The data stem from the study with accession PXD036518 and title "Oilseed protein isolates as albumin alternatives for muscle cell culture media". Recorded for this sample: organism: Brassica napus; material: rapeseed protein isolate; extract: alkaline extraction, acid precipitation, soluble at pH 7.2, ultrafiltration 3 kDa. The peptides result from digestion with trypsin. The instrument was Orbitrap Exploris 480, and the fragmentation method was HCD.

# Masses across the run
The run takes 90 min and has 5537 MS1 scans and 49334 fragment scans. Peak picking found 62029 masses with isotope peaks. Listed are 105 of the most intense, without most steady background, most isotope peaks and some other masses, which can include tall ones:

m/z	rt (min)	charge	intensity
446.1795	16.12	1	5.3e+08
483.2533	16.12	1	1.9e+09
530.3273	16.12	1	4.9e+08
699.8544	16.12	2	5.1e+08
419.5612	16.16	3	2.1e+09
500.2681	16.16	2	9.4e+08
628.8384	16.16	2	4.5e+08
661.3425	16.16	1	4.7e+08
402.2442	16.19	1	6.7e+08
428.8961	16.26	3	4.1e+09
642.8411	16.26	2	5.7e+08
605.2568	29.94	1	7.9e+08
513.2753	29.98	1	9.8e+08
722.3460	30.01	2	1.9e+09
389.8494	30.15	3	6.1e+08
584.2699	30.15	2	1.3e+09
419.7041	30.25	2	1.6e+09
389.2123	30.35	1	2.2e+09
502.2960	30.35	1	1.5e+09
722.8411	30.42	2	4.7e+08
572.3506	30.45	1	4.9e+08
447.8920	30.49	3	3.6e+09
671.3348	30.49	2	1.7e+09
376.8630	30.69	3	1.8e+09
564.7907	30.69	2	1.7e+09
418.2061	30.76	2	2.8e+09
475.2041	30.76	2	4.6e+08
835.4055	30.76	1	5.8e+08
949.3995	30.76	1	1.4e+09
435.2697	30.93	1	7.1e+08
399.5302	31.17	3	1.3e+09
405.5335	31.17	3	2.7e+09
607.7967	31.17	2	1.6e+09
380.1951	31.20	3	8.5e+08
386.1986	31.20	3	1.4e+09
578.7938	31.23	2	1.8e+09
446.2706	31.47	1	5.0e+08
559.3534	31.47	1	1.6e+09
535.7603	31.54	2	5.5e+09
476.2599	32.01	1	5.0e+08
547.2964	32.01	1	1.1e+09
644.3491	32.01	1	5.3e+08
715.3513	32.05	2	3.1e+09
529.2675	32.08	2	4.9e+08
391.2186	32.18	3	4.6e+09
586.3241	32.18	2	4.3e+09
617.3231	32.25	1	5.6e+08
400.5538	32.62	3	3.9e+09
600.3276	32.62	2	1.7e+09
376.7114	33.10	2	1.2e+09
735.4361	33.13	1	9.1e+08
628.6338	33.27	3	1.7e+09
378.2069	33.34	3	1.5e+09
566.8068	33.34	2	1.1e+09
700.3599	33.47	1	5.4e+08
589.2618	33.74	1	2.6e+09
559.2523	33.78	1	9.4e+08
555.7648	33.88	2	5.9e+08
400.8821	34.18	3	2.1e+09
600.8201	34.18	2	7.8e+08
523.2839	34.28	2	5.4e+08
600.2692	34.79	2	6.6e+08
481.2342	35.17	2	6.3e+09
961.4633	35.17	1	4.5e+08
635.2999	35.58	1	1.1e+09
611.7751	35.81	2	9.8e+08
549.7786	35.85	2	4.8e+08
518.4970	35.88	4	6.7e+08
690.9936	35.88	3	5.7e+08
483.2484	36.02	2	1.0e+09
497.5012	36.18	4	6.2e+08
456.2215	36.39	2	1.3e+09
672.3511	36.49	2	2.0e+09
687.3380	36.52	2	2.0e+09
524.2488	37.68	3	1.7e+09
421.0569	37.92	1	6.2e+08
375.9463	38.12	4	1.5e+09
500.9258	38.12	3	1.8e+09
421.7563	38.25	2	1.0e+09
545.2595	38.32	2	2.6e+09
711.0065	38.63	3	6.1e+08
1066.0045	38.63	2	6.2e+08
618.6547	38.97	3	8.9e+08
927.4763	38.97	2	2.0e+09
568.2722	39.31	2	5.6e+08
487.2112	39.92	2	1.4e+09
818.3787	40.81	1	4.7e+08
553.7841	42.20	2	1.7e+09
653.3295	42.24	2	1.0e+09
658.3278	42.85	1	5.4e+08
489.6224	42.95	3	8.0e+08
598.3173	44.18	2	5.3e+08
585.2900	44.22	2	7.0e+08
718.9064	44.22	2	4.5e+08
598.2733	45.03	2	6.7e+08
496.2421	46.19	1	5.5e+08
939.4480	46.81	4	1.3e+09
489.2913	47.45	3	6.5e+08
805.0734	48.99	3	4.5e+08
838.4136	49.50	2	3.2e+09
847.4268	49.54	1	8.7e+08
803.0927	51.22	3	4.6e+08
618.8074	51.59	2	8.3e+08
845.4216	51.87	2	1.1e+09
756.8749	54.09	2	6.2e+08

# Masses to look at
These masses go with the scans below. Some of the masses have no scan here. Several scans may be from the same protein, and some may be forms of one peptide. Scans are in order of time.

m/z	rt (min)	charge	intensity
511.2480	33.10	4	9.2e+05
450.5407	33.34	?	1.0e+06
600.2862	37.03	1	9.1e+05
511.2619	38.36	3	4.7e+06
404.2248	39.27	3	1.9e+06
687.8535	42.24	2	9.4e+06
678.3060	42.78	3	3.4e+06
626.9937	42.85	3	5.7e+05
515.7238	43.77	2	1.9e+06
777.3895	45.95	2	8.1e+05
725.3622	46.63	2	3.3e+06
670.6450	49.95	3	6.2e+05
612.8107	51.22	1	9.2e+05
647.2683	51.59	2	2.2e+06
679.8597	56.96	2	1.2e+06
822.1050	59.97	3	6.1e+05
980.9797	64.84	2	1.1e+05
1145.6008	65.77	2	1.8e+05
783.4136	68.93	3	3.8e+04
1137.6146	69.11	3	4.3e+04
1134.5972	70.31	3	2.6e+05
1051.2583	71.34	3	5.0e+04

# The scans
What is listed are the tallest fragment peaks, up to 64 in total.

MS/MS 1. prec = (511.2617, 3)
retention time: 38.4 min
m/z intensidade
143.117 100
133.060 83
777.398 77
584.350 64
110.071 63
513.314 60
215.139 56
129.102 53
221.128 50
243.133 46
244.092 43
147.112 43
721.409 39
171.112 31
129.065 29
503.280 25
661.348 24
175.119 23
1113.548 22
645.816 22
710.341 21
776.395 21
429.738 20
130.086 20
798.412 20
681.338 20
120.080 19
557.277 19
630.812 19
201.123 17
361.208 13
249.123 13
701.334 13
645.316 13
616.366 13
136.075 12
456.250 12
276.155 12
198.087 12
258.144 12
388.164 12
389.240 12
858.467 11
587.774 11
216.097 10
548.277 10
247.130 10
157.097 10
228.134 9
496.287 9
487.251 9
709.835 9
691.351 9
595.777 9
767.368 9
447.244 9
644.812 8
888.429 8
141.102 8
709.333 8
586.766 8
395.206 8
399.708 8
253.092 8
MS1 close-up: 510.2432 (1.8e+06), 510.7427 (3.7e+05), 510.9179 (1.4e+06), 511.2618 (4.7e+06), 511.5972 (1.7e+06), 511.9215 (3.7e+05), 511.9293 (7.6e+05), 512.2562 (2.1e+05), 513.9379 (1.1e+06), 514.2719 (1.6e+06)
Peaks accounted for:
y1 +K: 147.112
y6: 661.348
y7 +H: 798.412
y7^2: 399.708
y8^2 +L: 456.250
y10 +SD: 1113.548
y10^2: 557.277
y11^2 +F: 630.812
y12^2 +T: 681.338
b2 +AV: 171.112
y1-H2O: 129.102
y1-NH3: 130.086
y8-H2O^2: 447.244
y10-H2O^2: 548.277
a2: 143.117
H immonium: 110.071
F immonium: 120.080
Suggested sequence: AVTFSDLHTEQGVK (confidence 99%)

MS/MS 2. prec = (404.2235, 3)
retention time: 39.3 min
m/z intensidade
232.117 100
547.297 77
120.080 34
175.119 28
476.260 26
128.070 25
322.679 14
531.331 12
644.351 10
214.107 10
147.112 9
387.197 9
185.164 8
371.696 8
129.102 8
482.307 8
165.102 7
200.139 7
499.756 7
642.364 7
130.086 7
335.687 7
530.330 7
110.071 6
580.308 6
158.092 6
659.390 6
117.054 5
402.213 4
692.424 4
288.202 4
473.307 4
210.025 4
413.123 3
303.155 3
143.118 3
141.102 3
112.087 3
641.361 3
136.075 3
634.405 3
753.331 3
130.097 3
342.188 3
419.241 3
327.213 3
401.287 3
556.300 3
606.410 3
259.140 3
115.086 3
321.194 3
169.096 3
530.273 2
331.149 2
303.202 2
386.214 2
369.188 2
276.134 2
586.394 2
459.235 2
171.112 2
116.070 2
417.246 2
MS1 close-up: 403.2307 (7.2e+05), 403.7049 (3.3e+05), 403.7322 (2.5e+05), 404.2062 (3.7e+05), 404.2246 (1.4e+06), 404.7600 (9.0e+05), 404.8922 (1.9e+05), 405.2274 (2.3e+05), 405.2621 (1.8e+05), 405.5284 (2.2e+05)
Peaks accounted for:
y1 +K: 147.112
y3 +GV: 303.202
y5 +GL: 473.307
y6 +L: 586.394
y9^2 +C[Carbamidomethyl]DH: 499.756
y10^2 +I: 556.300
y1-H2O: 129.102
y1-NH3: 130.086
y10-H2O^2: 547.297
a2: 185.164
C[Carbamidomethyl]DH internal: 413.123
H immonium: 110.071
Suggested sequence: VIC[Carbamidomethyl]DHLGLGVK (confidence 99%)

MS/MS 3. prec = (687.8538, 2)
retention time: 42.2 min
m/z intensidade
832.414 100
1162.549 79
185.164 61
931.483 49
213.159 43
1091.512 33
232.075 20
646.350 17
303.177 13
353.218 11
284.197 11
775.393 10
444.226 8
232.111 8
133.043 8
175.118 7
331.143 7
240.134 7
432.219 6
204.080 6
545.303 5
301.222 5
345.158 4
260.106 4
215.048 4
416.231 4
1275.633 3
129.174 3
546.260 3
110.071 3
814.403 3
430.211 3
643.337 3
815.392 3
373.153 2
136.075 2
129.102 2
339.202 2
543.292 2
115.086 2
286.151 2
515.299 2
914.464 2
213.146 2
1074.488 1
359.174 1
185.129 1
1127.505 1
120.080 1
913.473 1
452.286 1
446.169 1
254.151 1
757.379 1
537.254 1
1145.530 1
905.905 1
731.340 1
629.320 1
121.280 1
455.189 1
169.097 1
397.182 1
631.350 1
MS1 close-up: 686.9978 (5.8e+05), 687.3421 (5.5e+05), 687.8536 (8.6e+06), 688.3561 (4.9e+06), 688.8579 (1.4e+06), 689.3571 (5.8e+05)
Peaks accounted for:
y1 +R: 175.118
y2 +Q: 303.177
y3 +E: 432.219
y4 +L: 545.303
y5 +T: 646.350
y6 +E: 775.393
y7 +G: 832.414
y8 +V: 931.483
y9 +C[Carbamidomethyl]: 1091.512
y9^2: 546.260
y10 +A: 1162.549
y11 +I: 1275.633
b2 +VI: 213.159
b3 +A: 284.197
b4 +C[Carbamidomethyl]: 444.226
b5 +V: 543.292
y2-NH3: 286.151
y5-NH3: 629.320
y6-H2O: 757.379
y7-H2O: 814.403
y7-NH3: 815.392
y8-H2O: 913.473
y8-NH3: 914.464
y9-NH3: 1074.488
y9-H2O^2: 537.254
y10-NH3: 1145.530
a2: 185.164
a4: 416.231
a5: 515.299
IA internal: 185.129
AC[Carbamidomethyl]-CO internal: 204.080
AC[Carbamidomethyl] internal: 232.075
C[Carbamidomethyl]V-CO internal: 232.111
C[Carbamidomethyl]V internal: 260.106
AC[Carbamidomethyl]V internal: 331.143
IAC[Carbamidomethyl] internal: 345.158
C[Carbamidomethyl]VGE internal: 446.169
C(cam) immonium: 133.043
Suggested sequence: VIAC[Carbamidomethyl]VGETLEQR (confidence 99%)

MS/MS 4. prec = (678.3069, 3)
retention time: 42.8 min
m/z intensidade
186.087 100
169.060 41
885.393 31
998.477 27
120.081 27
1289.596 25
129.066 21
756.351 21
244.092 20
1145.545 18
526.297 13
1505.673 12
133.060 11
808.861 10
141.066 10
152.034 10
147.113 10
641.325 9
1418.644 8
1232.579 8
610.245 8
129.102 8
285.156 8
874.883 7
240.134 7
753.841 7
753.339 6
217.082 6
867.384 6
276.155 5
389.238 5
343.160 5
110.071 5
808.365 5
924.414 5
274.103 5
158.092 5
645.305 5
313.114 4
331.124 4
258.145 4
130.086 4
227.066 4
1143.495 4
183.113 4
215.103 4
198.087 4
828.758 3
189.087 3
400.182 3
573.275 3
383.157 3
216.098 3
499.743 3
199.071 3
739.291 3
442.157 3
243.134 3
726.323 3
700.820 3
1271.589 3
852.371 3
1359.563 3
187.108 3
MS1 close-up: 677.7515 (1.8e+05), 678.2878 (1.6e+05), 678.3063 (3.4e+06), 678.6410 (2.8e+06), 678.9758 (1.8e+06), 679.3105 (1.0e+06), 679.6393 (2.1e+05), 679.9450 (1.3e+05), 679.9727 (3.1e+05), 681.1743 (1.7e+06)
Peaks accounted for:
y1 +K: 147.113
y2 +E: 276.155
y3 +L: 389.238
y4 +H: 526.297
y5 +D: 641.325
y6 +D: 756.351
y7 +E: 885.393
y8 +L: 998.477
y8^2: 499.743
y9 +F: 1145.545
y9^2: 573.275
y10 +S: 1232.579
y11 +G: 1289.596
y11^2: 645.305
y12 +E: 1418.644
y13 +S: 1505.673
y13^2: 753.339
y15^2 +DQ: 874.883
y16^2 +V: 924.414
b2 +GQ: 186.087
b3 +V: 285.156
b4 +D: 400.182
y1-H2O: 129.102
y1-NH3: 130.086
y2-H2O: 258.145
y7-H2O: 867.384
y11-H2O: 1271.589
y12-H2O^2: 700.820
y14-H2O^2: 808.365
y14-NH3^2: 808.861
b2-NH3: 169.060
b4-NH3: 383.157
a2: 158.092
VD-CO internal: 187.108
SE-CO internal: 189.087
QS-H2O internal: 198.087
SE-H2O internal: 199.071
VD internal: 215.103
QS internal: 216.098
SE internal: 217.082
LE internal: 243.134
DQ internal: 244.092
SEG internal: 274.103
DQS-H2O internal: 313.114
DQS internal: 331.124
QVD internal: 343.160
H immonium: 110.071
F immonium: 120.081
y13^2 isotope: 753.841
Suggested sequence: GQVDQSEGSFLEDDHLEK (confidence 99%)

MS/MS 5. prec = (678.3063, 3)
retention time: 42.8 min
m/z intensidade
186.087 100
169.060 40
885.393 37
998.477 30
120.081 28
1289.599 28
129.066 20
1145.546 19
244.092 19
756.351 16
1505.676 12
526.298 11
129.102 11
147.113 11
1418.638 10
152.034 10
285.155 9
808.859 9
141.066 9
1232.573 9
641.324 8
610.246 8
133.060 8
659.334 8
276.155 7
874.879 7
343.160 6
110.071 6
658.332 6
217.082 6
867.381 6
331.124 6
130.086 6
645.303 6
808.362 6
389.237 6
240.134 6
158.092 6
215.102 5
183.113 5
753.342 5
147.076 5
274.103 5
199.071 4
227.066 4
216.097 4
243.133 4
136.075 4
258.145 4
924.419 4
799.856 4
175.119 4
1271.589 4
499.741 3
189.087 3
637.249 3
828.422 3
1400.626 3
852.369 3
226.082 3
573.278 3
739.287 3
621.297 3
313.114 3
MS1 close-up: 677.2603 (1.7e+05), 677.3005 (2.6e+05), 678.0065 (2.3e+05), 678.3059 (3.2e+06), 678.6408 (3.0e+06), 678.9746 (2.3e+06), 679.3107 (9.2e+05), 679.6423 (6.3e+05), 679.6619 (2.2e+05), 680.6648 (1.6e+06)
Same precursor as scan 4 and at about the same time. The peaks in common include that scan's y10, y11, y11^2, y12, y13, y13^2, y15^2 and y16^2.
Peaks accounted for:
y1 +K: 147.113
y2 +E: 276.155
y3 +L: 389.237
y4 +H: 526.298
y5 +D: 641.324
y6 +D: 756.351
y7 +E: 885.393
y8 +L: 998.477
y8^2: 499.741
y9 +F: 1145.546
y9^2: 573.278
y10 +S: 1232.573
y11 +G: 1289.599
y11^2: 645.303
y12 +E: 1418.638
y13 +S: 1505.676
y13^2: 753.342
y15^2 +DQ: 874.879
y16^2 +V: 924.419
b2 +GQ: 186.087
b3 +V: 285.155
y1-H2O: 129.102
y1-NH3: 130.086
y2-H2O: 258.145
y7-H2O: 867.381
y11-H2O: 1271.589
y12-H2O: 1400.626
y14-H2O^2: 808.362
y14-NH3^2: 808.859
b2-NH3: 169.060
a2: 158.092
SE-CO internal: 189.087
SE-H2O internal: 199.071
VD internal: 215.102
QS internal: 216.097
SE internal: 217.082
LE internal: 243.133
DQ internal: 244.092
SEG internal: 274.103
DQS-H2O internal: 313.114
DQS internal: 331.124
QVD internal: 343.160
H immonium: 110.071
F immonium: 120.081
Suggested sequence: GQVDQSEGSFLEDDHLEK (confidence 99%)

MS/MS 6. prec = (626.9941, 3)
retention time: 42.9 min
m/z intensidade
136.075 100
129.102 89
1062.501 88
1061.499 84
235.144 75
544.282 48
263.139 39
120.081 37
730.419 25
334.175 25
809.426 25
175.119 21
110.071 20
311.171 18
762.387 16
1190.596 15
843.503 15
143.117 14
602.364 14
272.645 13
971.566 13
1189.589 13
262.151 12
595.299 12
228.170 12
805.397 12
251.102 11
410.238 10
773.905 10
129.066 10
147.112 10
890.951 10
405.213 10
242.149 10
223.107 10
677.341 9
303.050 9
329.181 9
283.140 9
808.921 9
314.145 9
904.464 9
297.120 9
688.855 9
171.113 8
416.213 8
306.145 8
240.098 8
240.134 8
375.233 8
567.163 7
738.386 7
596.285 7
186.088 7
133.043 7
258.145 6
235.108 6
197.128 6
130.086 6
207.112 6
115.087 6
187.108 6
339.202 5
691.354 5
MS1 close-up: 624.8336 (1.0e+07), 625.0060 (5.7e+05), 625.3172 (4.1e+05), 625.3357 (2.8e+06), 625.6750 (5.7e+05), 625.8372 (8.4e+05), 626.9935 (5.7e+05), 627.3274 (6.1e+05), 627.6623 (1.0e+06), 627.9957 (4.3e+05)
Peaks accounted for:
y1 +R: 175.119
y2 +S: 262.151
y5 +PNA: 544.282
y5^2: 272.645
y6 +F: 691.354
y7 +A: 762.387
y10 +PSD: 1061.499
y11 +K: 1189.589
y11^2: 595.299
y16^2: 808.921
b2 +VY: 263.139
b3 +A: 334.175
b4 +A: 405.213
a2: 235.144
AV-CO internal: 143.117
AV internal: 171.113
NA internal: 186.088
VS internal: 187.108
YA-CO internal: 207.112
VK internal: 228.170
YA internal: 235.108
AVS-H2O internal: 240.134
AAV internal: 242.149
AVS internal: 258.145
PNA internal: 283.140
YAA internal: 306.145
AAVS internal: 329.181
F immonium: 120.081
Y immonium: 136.075
y10 isotope: 1062.501
y11 isotope: 1190.596
Suggested sequence: VYAAVSVKPSDAFPNASR (confidence 99%)

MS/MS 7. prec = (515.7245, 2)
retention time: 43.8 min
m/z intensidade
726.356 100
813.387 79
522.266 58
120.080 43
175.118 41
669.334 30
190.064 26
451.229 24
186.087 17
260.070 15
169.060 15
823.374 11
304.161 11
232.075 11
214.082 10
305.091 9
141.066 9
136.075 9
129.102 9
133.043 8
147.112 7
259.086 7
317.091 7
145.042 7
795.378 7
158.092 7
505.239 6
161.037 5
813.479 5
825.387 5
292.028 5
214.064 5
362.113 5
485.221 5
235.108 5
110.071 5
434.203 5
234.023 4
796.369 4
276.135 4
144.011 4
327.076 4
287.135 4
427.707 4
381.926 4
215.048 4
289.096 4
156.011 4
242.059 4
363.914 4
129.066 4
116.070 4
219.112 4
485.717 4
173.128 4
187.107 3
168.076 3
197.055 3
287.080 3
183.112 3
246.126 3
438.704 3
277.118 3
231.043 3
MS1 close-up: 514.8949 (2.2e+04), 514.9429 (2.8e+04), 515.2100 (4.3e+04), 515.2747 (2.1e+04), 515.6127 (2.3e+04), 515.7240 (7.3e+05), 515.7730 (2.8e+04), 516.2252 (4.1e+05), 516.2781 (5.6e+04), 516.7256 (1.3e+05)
Peaks accounted for: -
Suggested sequence: no peptide assigned

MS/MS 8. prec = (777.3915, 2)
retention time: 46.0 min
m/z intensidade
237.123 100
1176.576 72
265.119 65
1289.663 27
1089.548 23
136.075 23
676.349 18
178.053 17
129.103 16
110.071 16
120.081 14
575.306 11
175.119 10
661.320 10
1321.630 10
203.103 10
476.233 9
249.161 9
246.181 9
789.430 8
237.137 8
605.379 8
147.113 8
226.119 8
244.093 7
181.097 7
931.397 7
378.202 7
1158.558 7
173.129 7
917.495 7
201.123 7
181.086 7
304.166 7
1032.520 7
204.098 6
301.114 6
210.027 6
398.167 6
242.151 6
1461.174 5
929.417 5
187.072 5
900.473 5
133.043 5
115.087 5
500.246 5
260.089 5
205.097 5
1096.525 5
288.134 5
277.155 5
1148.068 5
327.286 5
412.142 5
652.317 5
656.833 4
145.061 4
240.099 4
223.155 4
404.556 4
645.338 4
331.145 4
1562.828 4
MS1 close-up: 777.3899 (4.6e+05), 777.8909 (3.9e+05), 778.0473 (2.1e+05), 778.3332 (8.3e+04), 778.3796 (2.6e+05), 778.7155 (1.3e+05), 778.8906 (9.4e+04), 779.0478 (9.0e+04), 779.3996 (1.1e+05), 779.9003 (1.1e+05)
Peaks accounted for:
y1 +K: 147.113
y2 +V: 246.181
y4 +DD: 476.233
y5 +V: 575.306
y6 +T: 676.349
y7 +L: 789.430
y8 +Q: 917.495
y9 +D: 1032.520
y10 +G: 1089.548
y11 +S: 1176.576
y12 +I: 1289.663
y12^2: 645.338
b2 +TY: 265.119
b3 +I: 378.202
y1-H2O: 129.103
y8-NH3: 900.473
y11-H2O: 1158.558
a2: 237.123
SG internal: 145.061
IS-CO internal: 173.129
IS internal: 201.123
QL internal: 242.151
DQ internal: 244.093
YI-CO internal: 249.161
SGD internal: 260.089
YI internal: 277.155
GDQ internal: 301.114
Y immonium: 136.075
Suggested sequence: TYISGDQLTVDDVK (confidence 99%)

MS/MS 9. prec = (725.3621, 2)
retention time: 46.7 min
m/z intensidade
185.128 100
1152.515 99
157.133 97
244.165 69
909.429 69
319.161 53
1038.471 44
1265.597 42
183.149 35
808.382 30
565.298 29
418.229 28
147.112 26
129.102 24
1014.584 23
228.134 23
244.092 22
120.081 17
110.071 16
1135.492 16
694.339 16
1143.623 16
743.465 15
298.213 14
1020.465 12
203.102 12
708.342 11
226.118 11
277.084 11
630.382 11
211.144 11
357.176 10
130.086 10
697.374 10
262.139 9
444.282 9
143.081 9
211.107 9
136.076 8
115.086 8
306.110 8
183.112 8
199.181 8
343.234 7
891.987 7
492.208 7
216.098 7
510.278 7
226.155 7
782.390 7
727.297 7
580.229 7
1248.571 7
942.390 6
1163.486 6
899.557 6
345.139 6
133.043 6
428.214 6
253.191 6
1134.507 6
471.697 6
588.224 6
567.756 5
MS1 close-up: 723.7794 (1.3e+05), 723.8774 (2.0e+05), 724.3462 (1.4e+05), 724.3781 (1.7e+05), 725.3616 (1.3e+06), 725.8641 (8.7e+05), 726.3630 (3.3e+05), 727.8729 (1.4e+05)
Peaks accounted for:
y1 +K: 147.112
y2 +D: 262.139
y3 +G: 319.161
y4 +V: 418.229
y5 +F: 565.298
y6 +E: 694.339
y7 +N: 808.382
y8 +T: 909.429
y9 +E: 1038.471
y10 +N: 1152.515
y11 +L: 1265.597
b2 +AL: 185.128
b3 +L: 298.213
y1-H2O: 129.102
y1-NH3: 130.086
y9-H2O: 1020.465
y10-H2O: 1134.507
y10-NH3: 1135.492
y10-H2O^2: 567.756
y11-NH3: 1248.571
a2: 157.133
TN internal: 216.098
LN internal: 228.134
NE internal: 244.092
NET internal: 345.139
LNE internal: 357.176
TNEF internal: 492.208
F immonium: 120.081
Suggested sequence: ALLNETNEFVGDK (confidence 99%)

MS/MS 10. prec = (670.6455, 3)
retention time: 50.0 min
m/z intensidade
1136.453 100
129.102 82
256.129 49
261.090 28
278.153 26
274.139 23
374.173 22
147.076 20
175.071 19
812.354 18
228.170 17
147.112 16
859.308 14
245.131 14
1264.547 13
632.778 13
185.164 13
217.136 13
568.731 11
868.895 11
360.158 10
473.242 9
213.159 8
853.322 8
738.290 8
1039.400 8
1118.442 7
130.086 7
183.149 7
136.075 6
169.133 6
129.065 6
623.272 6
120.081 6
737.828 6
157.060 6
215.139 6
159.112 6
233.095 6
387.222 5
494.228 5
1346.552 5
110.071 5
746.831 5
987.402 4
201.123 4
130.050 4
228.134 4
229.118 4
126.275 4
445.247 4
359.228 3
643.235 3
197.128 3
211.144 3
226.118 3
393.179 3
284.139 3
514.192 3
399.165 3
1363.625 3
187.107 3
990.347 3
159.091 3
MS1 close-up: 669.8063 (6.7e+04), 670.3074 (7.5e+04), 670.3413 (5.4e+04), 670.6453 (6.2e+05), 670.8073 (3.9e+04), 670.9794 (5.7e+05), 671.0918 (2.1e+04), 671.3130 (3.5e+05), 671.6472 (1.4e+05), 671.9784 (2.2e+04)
Peaks accounted for:
y1 +K: 147.112
y2 +M: 278.153
y3 +D: 393.179
y4 +T: 494.228
y5 +E: 623.272
y6 +D: 738.290
y7 +D: 853.322
y8 +W: 1039.400
y9 +P: 1136.453
y9^2: 568.731
y10 +K: 1264.547
y10^2: 632.778
y11 +V: 1363.625
y12^2 +E: 746.831
y13^2 +M: 812.354
y14^2 +L: 868.895
b2 +SS: 175.071
b3 +V: 274.139
b4 +L: 387.222
y1-H2O: 129.102
y1-NH3: 130.086
y9-H2O: 1118.442
y12-H2O^2: 737.828
b2-H2O: 157.060
b3-H2O: 256.129
a2: 147.076
a4: 359.228
SV-CO internal: 159.112
VL-CO internal: 185.164
SV internal: 187.107
EV-CO internal: 201.123
VL internal: 213.159
LM-CO internal: 217.136
VK internal: 228.170
EV internal: 229.118
ME-CO internal: 233.095
LM internal: 245.131
ME internal: 261.090
PW internal: 284.139
MEV internal: 360.158
LME internal: 374.173
PWD internal: 399.165
VLME internal: 473.242
PWDD internal: 514.192
PWDDE internal: 643.235
W immonium: 159.091
Suggested sequence: SSVLMEVKPWDDETDMK (confidence 99%)

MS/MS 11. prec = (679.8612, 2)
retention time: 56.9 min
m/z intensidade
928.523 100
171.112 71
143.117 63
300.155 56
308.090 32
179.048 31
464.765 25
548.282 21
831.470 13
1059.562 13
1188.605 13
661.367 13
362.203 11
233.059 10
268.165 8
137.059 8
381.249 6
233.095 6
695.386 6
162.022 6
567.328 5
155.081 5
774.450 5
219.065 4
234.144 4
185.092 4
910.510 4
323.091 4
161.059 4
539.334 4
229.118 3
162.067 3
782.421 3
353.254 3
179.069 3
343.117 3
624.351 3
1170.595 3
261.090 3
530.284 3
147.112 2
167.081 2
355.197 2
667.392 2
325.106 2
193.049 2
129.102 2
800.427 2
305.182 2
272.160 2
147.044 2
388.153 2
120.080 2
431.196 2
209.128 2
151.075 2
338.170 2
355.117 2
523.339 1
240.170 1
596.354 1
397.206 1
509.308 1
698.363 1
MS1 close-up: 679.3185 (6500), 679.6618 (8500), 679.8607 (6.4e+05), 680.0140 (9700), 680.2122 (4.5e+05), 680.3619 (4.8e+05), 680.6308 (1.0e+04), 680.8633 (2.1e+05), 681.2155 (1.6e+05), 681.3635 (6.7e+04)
Peaks accounted for:
y1 +K: 147.112
y2 +S: 234.144
y3 +A: 305.182
y4 +G: 362.203
y5 +W: 548.282
y6 +L: 661.367
y7 +L: 774.450
y8 +G: 831.470
y9 +P: 928.523
y9^2: 464.765
y10 +M: 1059.562
y10^2: 530.284
y11 +E: 1188.605
b2 +AV: 171.112
b3 +E: 300.155
b4 +M: 431.196
y1-H2O: 129.102
y9-H2O: 910.510
y11-H2O: 1170.595
a2: 143.117
a3: 272.160
PG internal: 155.081
VE internal: 229.118
EM-CO internal: 233.095
EM internal: 261.090
PGL internal: 268.165
PGLL internal: 381.249
PGLLW internal: 567.328
PGLLWG internal: 624.351
Suggested sequence: AVEMPGLLWGASK (confidence 99%)

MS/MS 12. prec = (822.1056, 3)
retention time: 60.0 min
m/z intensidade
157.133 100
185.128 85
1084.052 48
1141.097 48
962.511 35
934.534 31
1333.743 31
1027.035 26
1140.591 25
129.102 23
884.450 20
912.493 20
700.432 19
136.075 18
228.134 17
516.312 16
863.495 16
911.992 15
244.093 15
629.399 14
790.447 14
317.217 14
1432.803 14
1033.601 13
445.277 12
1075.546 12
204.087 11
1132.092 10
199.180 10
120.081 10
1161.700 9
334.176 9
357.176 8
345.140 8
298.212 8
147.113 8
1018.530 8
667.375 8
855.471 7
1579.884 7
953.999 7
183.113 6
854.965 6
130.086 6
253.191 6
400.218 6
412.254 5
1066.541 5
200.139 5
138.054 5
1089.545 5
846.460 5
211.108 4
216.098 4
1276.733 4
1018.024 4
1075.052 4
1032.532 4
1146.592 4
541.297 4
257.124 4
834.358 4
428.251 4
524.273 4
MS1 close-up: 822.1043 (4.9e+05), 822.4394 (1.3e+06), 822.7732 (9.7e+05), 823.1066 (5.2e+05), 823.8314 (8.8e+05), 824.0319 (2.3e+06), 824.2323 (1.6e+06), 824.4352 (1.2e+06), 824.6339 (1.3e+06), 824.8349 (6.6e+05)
Relative to scan 9, the neutral mass is about 1014.59 Da heavier. The peaks in common include that scan's b2, b3 and y1. Moved by the same mass: that scan's y2 to 1276.733 (y12 here), y3 to 1333.743 (y13 here), y4 to 1432.803 (y14 here), y5 to 1579.884 (y15 here).
Peaks accounted for:
y1 +K: 147.113
y3 +GL: 317.217
y4 +Q: 445.277
y5 +A: 516.312
y6 +L: 629.399
y7 +A: 700.432
y8 +Y: 863.495
y9 +A: 934.534
y10 +V: 1033.601
y11 +K: 1161.700
y12 +D: 1276.733
y13 +G: 1333.743
y13^2: 667.375
y14 +V: 1432.803
y15 +F: 1579.884
y15^2: 790.447
y16^2 +E: 854.965
y17^2 +N: 911.992
y18^2 +T: 962.511
y19^2 +E: 1027.035
y20^2 +N: 1084.052
y21^2 +L: 1140.591
b2 +AL: 185.128
b3 +L: 298.212
b4 +N: 412.254
b5 +E: 541.297
y1-H2O: 129.102
y1-NH3: 130.086
y4-NH3: 428.251
y18-NH3^2: 953.999
y19-H2O^2: 1018.024
y20-H2O^2: 1075.052
y20-NH3^2: 1075.546
y21-NH3^2: 1132.092
b5-NH3: 524.273
a2: 157.133
LN-CO internal: 200.139
TN internal: 216.098
LN internal: 228.134
NE internal: 244.093
AQG internal: 257.124
VAY internal: 334.176
NET internal: 345.140
LNE internal: 357.176
VGDK internal: 400.218
F immonium: 120.081
Y immonium: 136.075
y16^2 isotope: 855.471
y17^2 isotope: 912.493
y19-H2O^2 isotope: 1018.530
y21^2 isotope: 1141.097
Suggested sequence: ALLNETNEFVGDKVAYALAQGLK (confidence 99%)

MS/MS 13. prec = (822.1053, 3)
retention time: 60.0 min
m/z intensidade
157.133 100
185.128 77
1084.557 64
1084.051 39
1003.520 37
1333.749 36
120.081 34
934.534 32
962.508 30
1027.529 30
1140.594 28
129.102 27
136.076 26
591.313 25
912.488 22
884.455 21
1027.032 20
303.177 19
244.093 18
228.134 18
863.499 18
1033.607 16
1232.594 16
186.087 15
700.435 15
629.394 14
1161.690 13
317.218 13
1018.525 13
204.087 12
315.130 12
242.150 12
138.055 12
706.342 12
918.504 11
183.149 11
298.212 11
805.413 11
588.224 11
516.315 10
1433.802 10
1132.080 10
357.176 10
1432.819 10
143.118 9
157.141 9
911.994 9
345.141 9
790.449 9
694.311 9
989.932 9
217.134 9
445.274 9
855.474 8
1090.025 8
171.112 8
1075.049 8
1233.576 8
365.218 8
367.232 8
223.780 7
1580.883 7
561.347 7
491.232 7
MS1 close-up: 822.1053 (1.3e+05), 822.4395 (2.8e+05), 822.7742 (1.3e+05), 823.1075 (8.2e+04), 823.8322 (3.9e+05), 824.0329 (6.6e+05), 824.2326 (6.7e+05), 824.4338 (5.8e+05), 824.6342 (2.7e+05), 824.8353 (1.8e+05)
Same precursor as scan 12 and at about the same time. Shared peaks include that scan's y13, y14, y15^2, y17^2, y18^2, y19^2, y20^2 and y21^2.
Peaks accounted for:
y3 +GLK: 317.218
y4 +Q: 445.274
y5 +A: 516.315
y6 +L: 629.394
y7 +A: 700.435
y8 +Y: 863.499
y9 +A: 934.534
y10 +V: 1033.607
y11 +K: 1161.690
y13 +GD: 1333.749
y14 +V: 1432.819
y15^2 +F: 790.449
y17^2 +NE: 911.994
y18^2 +T: 962.508
y19^2 +E: 1027.032
y20^2 +N: 1084.051
y21^2 +L: 1140.594
b2 +AL: 185.128
b3 +L: 298.212
y1-H2O: 129.102
y19-NH3^2: 1018.525
y20-H2O^2: 1075.049
y21-NH3^2: 1132.080
a2: 157.133
VA-CO internal: 143.118
VA internal: 171.112
QG internal: 186.087
LN internal: 228.134
NE internal: 244.093
NET internal: 345.141
LNE internal: 357.176
F immonium: 120.081
Y immonium: 136.076
y19^2 isotope: 1027.529
y20^2 isotope: 1084.557
Suggested sequence: ALLNETNEFVGDKVAYALAQGLK (confidence 99%)

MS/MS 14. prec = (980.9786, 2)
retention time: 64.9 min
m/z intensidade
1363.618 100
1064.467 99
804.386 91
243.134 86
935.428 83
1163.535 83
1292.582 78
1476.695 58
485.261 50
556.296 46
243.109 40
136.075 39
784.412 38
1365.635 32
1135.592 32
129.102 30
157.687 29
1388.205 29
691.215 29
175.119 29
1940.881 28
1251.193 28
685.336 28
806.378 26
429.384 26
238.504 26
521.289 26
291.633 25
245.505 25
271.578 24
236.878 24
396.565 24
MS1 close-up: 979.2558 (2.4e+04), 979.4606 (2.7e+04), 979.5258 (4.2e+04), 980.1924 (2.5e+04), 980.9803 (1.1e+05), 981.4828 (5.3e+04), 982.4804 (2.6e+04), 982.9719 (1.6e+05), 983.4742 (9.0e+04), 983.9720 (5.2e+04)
Peaks accounted for:
y1 +R: 175.119
y7: 804.386
y8 +M: 935.428
y9 +E: 1064.467
y10 +V: 1163.535
y11 +E: 1292.582
y12 +A: 1363.618
y13 +L: 1476.695
b2 +LE: 243.134
b4 +IE: 485.261
Suggested sequence: LEIELAEVEMPGLMAC[Carbamidomethyl]R (confidence 50%); alternatively LELELAEVEMPGLMAC[Carbamidomethyl]R (confidence 50%)
These differ only by I and L, which have the same mass.

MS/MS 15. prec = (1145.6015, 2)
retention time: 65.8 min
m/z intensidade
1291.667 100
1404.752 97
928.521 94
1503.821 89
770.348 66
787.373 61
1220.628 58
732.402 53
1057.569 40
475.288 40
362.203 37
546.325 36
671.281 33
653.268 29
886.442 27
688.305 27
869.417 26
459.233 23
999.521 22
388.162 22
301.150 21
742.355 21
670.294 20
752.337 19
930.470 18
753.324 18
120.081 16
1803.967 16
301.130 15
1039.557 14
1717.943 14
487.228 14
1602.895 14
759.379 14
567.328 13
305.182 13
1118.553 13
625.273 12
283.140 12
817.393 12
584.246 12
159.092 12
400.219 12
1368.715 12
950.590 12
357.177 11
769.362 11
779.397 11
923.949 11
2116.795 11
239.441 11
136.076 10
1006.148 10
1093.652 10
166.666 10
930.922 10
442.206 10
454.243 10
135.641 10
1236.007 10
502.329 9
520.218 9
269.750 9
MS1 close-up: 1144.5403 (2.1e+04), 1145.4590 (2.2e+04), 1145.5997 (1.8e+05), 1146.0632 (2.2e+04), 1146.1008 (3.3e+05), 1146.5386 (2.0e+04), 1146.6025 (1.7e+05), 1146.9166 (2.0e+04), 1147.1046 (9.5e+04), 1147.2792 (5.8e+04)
Peaks accounted for:
y3 +TGK: 305.182
y4 +G: 362.203
y5 +I: 475.288
y6 +A: 546.325
y7 +W: 732.402
y9 +PV: 928.521
y10 +E: 1057.569
y11 +Y: 1220.628
y12 +A: 1291.667
y13 +I: 1404.752
y14 +V: 1503.821
y15 +V: 1602.895
y17 +SN: 1803.967
b3 +VSN: 301.150
b4 +W: 487.228
b6 +SN: 688.305
b7 +V: 787.373
b8 +V: 886.442
b9 +I: 999.521
y10-H2O: 1039.557
b3-H2O: 283.140
b6-H2O: 670.294
b6-NH3: 671.281
b7-H2O: 769.362
b7-NH3: 770.348
b8-NH3: 869.417
a4: 459.233
a7: 759.379
NW internal: 301.130
SNW internal: 388.162
SNVV internal: 400.219
PVWA internal: 454.243
PVWAI internal: 567.328
Y immonium: 136.076
W immonium: 159.092
Suggested sequence: VSNWSNVVIAYEPVWAIGTGK (confidence 99%)

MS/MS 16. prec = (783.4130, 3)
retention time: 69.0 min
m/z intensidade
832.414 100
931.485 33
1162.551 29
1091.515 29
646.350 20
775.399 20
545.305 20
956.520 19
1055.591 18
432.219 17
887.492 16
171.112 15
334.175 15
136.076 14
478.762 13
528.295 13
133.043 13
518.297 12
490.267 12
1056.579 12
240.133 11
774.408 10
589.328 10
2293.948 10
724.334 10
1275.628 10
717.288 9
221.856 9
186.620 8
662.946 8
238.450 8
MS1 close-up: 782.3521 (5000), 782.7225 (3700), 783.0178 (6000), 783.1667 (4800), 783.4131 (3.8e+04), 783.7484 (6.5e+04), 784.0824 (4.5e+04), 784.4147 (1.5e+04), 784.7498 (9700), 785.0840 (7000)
Compared with scan 3, this peptide measures about 973.52 Da heavier. Shared peaks include scan 3's y4, y5, y6, y7, y8, y9, y10 and y11.
Peaks accounted for:
y3 +EQR: 432.219
y4 +L: 545.305
y5 +T: 646.350
y6 +E: 775.399
y7 +G: 832.414
y8 +V: 931.485
y9 +C[Carbamidomethyl]: 1091.515
y10 +A: 1162.551
y11 +I: 1275.628
b2 +VA: 171.112
b3 +Y: 334.175
b5 +AL: 518.297
b6 +A: 589.328
b8 +QG: 774.408
b9 +L: 887.492
b10-H2O: 956.520
b11-H2O: 1055.591
b11-NH3: 1056.579
C(cam) immonium: 133.043
Y immonium: 136.076
Suggested sequence: VAYALAQGLSVIAC[Carbamidomethyl]VGETLEQR (confidence 99%)

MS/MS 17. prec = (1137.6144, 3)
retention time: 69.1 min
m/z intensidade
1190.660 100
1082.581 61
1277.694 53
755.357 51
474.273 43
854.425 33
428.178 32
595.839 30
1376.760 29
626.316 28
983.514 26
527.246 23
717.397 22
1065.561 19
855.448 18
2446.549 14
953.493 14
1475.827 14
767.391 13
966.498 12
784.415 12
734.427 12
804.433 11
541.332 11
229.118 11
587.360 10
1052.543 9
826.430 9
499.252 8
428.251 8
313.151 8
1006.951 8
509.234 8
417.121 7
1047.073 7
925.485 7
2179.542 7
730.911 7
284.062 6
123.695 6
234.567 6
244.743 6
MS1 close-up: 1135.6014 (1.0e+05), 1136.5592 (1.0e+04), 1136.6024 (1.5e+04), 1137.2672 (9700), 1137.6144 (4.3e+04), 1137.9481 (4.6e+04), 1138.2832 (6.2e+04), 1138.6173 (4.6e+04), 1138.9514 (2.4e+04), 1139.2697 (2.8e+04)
Peaks accounted for:
y4: 474.273
y5 +L: 587.360
y6 +F: 734.427
y10: 1190.660
y10^2: 595.839
y11 +S: 1277.694
y12 +V: 1376.760
y13 +V: 1475.827
b4: 428.251
b5 +L: 541.332
b7 +NE: 784.415
b8 +A: 855.448
b9 +Q: 983.514
b10 +V: 1082.581
y6-NH3: 717.397
b7-NH3: 767.391
b10-NH3: 1065.561
VE internal: 229.118
PSQ internal: 313.151
PSQD internal: 428.178
PSQDV internal: 527.246
PSQDVV internal: 626.316
Suggested sequence: IVNTLNEAQVPSQDVVEVVVSPPYVFLPMVK (confidence 90%)

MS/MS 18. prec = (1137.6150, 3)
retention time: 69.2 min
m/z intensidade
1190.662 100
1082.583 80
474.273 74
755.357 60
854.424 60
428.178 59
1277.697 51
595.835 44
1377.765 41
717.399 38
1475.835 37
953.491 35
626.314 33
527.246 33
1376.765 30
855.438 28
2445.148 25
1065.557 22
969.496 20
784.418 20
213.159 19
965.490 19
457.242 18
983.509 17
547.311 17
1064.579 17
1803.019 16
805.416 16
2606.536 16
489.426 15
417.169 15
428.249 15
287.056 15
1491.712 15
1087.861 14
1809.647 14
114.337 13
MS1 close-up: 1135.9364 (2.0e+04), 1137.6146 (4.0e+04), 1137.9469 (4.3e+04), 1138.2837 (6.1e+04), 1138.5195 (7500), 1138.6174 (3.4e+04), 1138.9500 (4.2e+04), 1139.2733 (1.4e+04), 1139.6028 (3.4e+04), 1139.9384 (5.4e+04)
Same precursor as scan 17 and at about the same time. Recurring here: that scan's b9, b10, y4, y10, y10^2, y11, y12 and y13.
Peaks accounted for:
y4: 474.273
y9^2: 547.311
y10 +P: 1190.662
y10^2: 595.835
y11 +S: 1277.697
y12 +V: 1376.765
y13 +V: 1475.835
y16 +VEV: 1803.019
b2 +IV: 213.159
b4 +NT: 428.249
b7 +LNE: 784.418
b9 +AQ: 983.509
b10 +V: 1082.583
y4-NH3: 457.242
y6-NH3: 717.399
b10-H2O: 1064.579
b10-NH3: 1065.557
PSQD internal: 428.178
PSQDV internal: 527.246
PSQDVV internal: 626.314
y12 isotope: 1377.765
Suggested sequence: IVNTLNEAQVPSQDVVEVVVSPPYVFLPMVK (confidence 90%)

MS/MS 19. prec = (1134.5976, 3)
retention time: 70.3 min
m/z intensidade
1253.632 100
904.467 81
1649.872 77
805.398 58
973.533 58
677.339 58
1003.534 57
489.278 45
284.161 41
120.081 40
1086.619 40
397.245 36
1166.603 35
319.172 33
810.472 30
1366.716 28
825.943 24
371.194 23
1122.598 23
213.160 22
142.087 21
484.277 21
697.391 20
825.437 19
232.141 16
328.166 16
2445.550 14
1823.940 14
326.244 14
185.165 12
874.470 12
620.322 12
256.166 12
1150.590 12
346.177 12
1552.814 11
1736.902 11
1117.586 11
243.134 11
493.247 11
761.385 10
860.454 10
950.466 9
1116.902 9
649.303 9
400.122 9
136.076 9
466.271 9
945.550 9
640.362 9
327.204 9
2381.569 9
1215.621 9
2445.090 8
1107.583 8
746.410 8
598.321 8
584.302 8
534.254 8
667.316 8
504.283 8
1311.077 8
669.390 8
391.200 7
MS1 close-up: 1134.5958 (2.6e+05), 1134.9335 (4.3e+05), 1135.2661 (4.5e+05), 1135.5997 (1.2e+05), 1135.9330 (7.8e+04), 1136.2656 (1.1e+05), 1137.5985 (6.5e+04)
Peaks accounted for: -
Suggested sequence: no reliable match

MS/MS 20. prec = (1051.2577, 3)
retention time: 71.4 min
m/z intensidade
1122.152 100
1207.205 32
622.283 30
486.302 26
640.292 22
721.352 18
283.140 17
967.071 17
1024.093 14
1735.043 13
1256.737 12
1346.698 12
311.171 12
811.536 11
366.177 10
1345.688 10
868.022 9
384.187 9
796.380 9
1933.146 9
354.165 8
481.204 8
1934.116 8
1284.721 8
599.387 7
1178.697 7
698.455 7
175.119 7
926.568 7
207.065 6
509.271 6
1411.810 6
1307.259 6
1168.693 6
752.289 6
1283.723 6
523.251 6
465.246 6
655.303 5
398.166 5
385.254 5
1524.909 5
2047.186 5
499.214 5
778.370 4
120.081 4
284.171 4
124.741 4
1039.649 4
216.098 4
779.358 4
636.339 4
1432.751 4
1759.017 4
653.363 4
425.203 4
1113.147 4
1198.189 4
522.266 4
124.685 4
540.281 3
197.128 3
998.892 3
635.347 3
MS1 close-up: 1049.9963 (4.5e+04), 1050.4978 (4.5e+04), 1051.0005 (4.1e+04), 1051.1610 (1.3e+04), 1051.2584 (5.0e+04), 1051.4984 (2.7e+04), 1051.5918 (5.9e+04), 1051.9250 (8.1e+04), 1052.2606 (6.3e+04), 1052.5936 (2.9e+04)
Peaks accounted for:
y1 +R: 175.119
y4 +PTI: 486.302
y5 +I: 599.387
y6 +V: 698.455
y7 +I: 811.536
y8 +D: 926.568
y9 +L: 1039.649
y10 +E: 1168.693
y11 +D: 1283.723
y12 +K: 1411.810
y13 +L: 1524.909
y15 +PL: 1735.043
y15^2: 868.022
y17 +PT: 1933.146
y17^2: 967.071
y18 +N: 2047.186
y18^2: 1024.093
y20^2 +PV: 1122.152
y21^2 +L: 1178.697
y22^2 +G: 1207.205
y23^2 +V: 1256.737
y24^2 +T: 1307.259
b3 +[Acetyl]-VDP: 354.165
b4 +A: 425.203
b6 +NT: 640.292
b8 +VG: 796.380
y20-H2O^2: 1113.147
y22-H2O^2: 1198.189
b6-H2O: 622.283
b7-H2O: 721.352
b8-H2O: 778.370
b8-NH3: 779.358
PV internal: 197.128
NT internal: 216.098
PAN internal: 283.140
PVN internal: 311.171
PANT internal: 384.187
DPAN internal: 398.166
PVNPT internal: 509.271
PANTVG internal: 540.281
y11 isotope: 1284.721
Suggested sequence: [Acetyl]-VDPANTVGLPVNPTPLLKDELDIVIPTIR (confidence 50%); alternatively [Acetyl]-VDPANTVGIPVNPTPLLKDELDIVIPTIR (confidence 50%)
These differ only by I and L, which have the same mass.

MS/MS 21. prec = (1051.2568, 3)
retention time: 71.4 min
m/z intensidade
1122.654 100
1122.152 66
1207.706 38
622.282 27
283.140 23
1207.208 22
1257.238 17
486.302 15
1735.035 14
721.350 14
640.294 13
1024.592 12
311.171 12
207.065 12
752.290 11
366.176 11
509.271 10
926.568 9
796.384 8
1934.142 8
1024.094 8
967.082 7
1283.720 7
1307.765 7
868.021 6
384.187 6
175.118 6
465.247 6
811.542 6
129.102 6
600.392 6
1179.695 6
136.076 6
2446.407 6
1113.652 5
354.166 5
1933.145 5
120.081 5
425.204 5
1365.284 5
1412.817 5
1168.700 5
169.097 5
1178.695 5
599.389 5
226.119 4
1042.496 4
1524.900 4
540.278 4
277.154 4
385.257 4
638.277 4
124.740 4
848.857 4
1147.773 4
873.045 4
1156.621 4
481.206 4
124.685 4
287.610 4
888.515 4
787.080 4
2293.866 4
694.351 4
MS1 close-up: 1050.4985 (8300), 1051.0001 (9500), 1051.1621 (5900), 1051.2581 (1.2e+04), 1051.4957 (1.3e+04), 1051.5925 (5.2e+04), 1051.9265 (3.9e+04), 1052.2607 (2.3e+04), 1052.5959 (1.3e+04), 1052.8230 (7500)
Peaks accounted for:
y1 +R: 175.118
y4 +PTI: 486.302
y5 +I: 599.389
y7 +IV: 811.542
y8 +D: 926.568
y10 +EL: 1168.700
y11 +D: 1283.720
y13 +LK: 1524.900
y15 +PL: 1735.035
y15^2: 868.021
y17 +PT: 1933.145
y18^2 +N: 1024.094
y20^2 +PV: 1122.152
y21^2 +L: 1178.695
y22^2 +G: 1207.208
b3 +[Acetyl]-VDP: 354.166
b4 +A: 425.204
b6 +NT: 640.294
b8 +VG: 796.384
b6-H2O: 622.282
b7-H2O: 721.350
PA internal: 169.097
PAN internal: 283.140
PVN internal: 311.171
PANT internal: 384.187
PVNPT internal: 509.271
PANTVG internal: 540.278
y18^2 isotope: 1024.592
y20^2 isotope: 1122.654
y22^2 isotope: 1207.706
y17 isotope: 1934.142
Suggested sequence: [Acetyl]-VDPANTVGLPVNPTPLLKDELDIVIPTIR (confidence 50%); alternatively [Acetyl]-VDPANTVGIPVNPTPLLKDELDIVIPTIR (confidence 50%)
These differ only by I and L, which have the same mass.

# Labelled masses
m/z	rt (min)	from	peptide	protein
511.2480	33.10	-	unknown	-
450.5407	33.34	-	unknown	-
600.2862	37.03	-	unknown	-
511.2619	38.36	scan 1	AVTFSDLHTEQGVK	Translation elongation factor EF1B beta/delta subunit guanine nucleotide exchange domain-containing protein (A0ABQ8BQL7)
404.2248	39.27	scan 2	VIC[Carbamidomethyl]DHLGLGVK	UDP-arabinopyranose mutase (A0ABQ8ATC5)
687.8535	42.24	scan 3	VIAC[Carbamidomethyl]VGETLEQR	Triosephosphate isomerase, cytosolic (A0ABQ8DGN9)
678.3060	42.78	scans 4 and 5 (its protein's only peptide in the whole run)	GQVDQSEGSFLEDDHLEK	Ferredoxin (A0A816JNN0) (rests on one peptide)
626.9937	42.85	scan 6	VYAAVSVKPSDAFPNASR	a variant or close relative of Translation elongation factor EF1B beta/delta subunit guanine nucleotide exchange domain-containing protein (A0ABQ8BQL7)
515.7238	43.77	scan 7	unknown	-
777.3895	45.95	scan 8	TYISGDQLTVDDVK	a variant or close relative of Translation elongation factor EF1B beta/delta subunit guanine nucleotide exchange domain-containing protein (A0ABQ8BQL7)
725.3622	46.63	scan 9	ALLNETNEFVGDK	Triosephosphate isomerase, cytosolic (A0ABQ8DGN9)
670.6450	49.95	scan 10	SSVLMEVKPWDDETDMK	Translation elongation factor EF1B beta/delta subunit guanine nucleotide exchange domain-containing protein (A0ABQ8BQL7)
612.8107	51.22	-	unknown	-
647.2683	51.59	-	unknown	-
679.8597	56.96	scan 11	AVEMPGLLWGASK	Translation elongation factor EF1B beta/delta subunit guanine nucleotide exchange domain-containing protein (A0ABQ8BQL7)
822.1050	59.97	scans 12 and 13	ALLNETNEFVGDKVAYALAQGLK	Triosephosphate isomerase, cytosolic (A0ABQ8DGN9)
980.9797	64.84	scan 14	LEIELAEVEMPGLMAC[Carbamidomethyl]R (I or L uncertain)	Adenosylhomocysteinase (A0ABQ7ZYA1)
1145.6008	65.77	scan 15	VSNWSNVVIAYEPVWAIGTGK	a variant or close relative of Triosephosphate isomerase, cytosolic (A0ABQ8DGN9)
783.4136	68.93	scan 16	VAYALAQGLSVIAC[Carbamidomethyl]VGETLEQR	a variant or close relative of Triosephosphate isomerase, cytosolic (A0ABQ8DGN9)
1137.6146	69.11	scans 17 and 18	IVNTLNEAQVPSQDVVEVVVSPPYVFLPMVK	Triosephosphate isomerase, cytosolic (A0ABQ8DGN9)
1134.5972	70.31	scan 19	unknown	-
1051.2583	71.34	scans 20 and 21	[Acetyl]-VDPANTVGLPVNPTPLLKDELDIVIPTIR (I or L uncertain)	UDP-arabinopyranose mutase (A0ABQ8ATC5)

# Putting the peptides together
- Scans 1, 6, 8, 10 and 11: 5 peptides of Translation elongation factor EF1B beta/delta subunit guanine nucleotide exchange domain-containing protein (HID58_038890, A0ABQ8BQL7) or of its close relatives.
- Scans 2, 20 and 21: 2 peptides of UDP-arabinopyranose mutase (HID58_045377, A0ABQ8ATC5). These scans cover residues 2-30 and 255-265 of its 363 residues.
- Scans 3, 9, 12, 13, 15, 16, 17 and 18: 6 peptides of Triosephosphate isomerase, cytosolic (HID58_014225, A0ABQ8DGN9) or of its close relatives.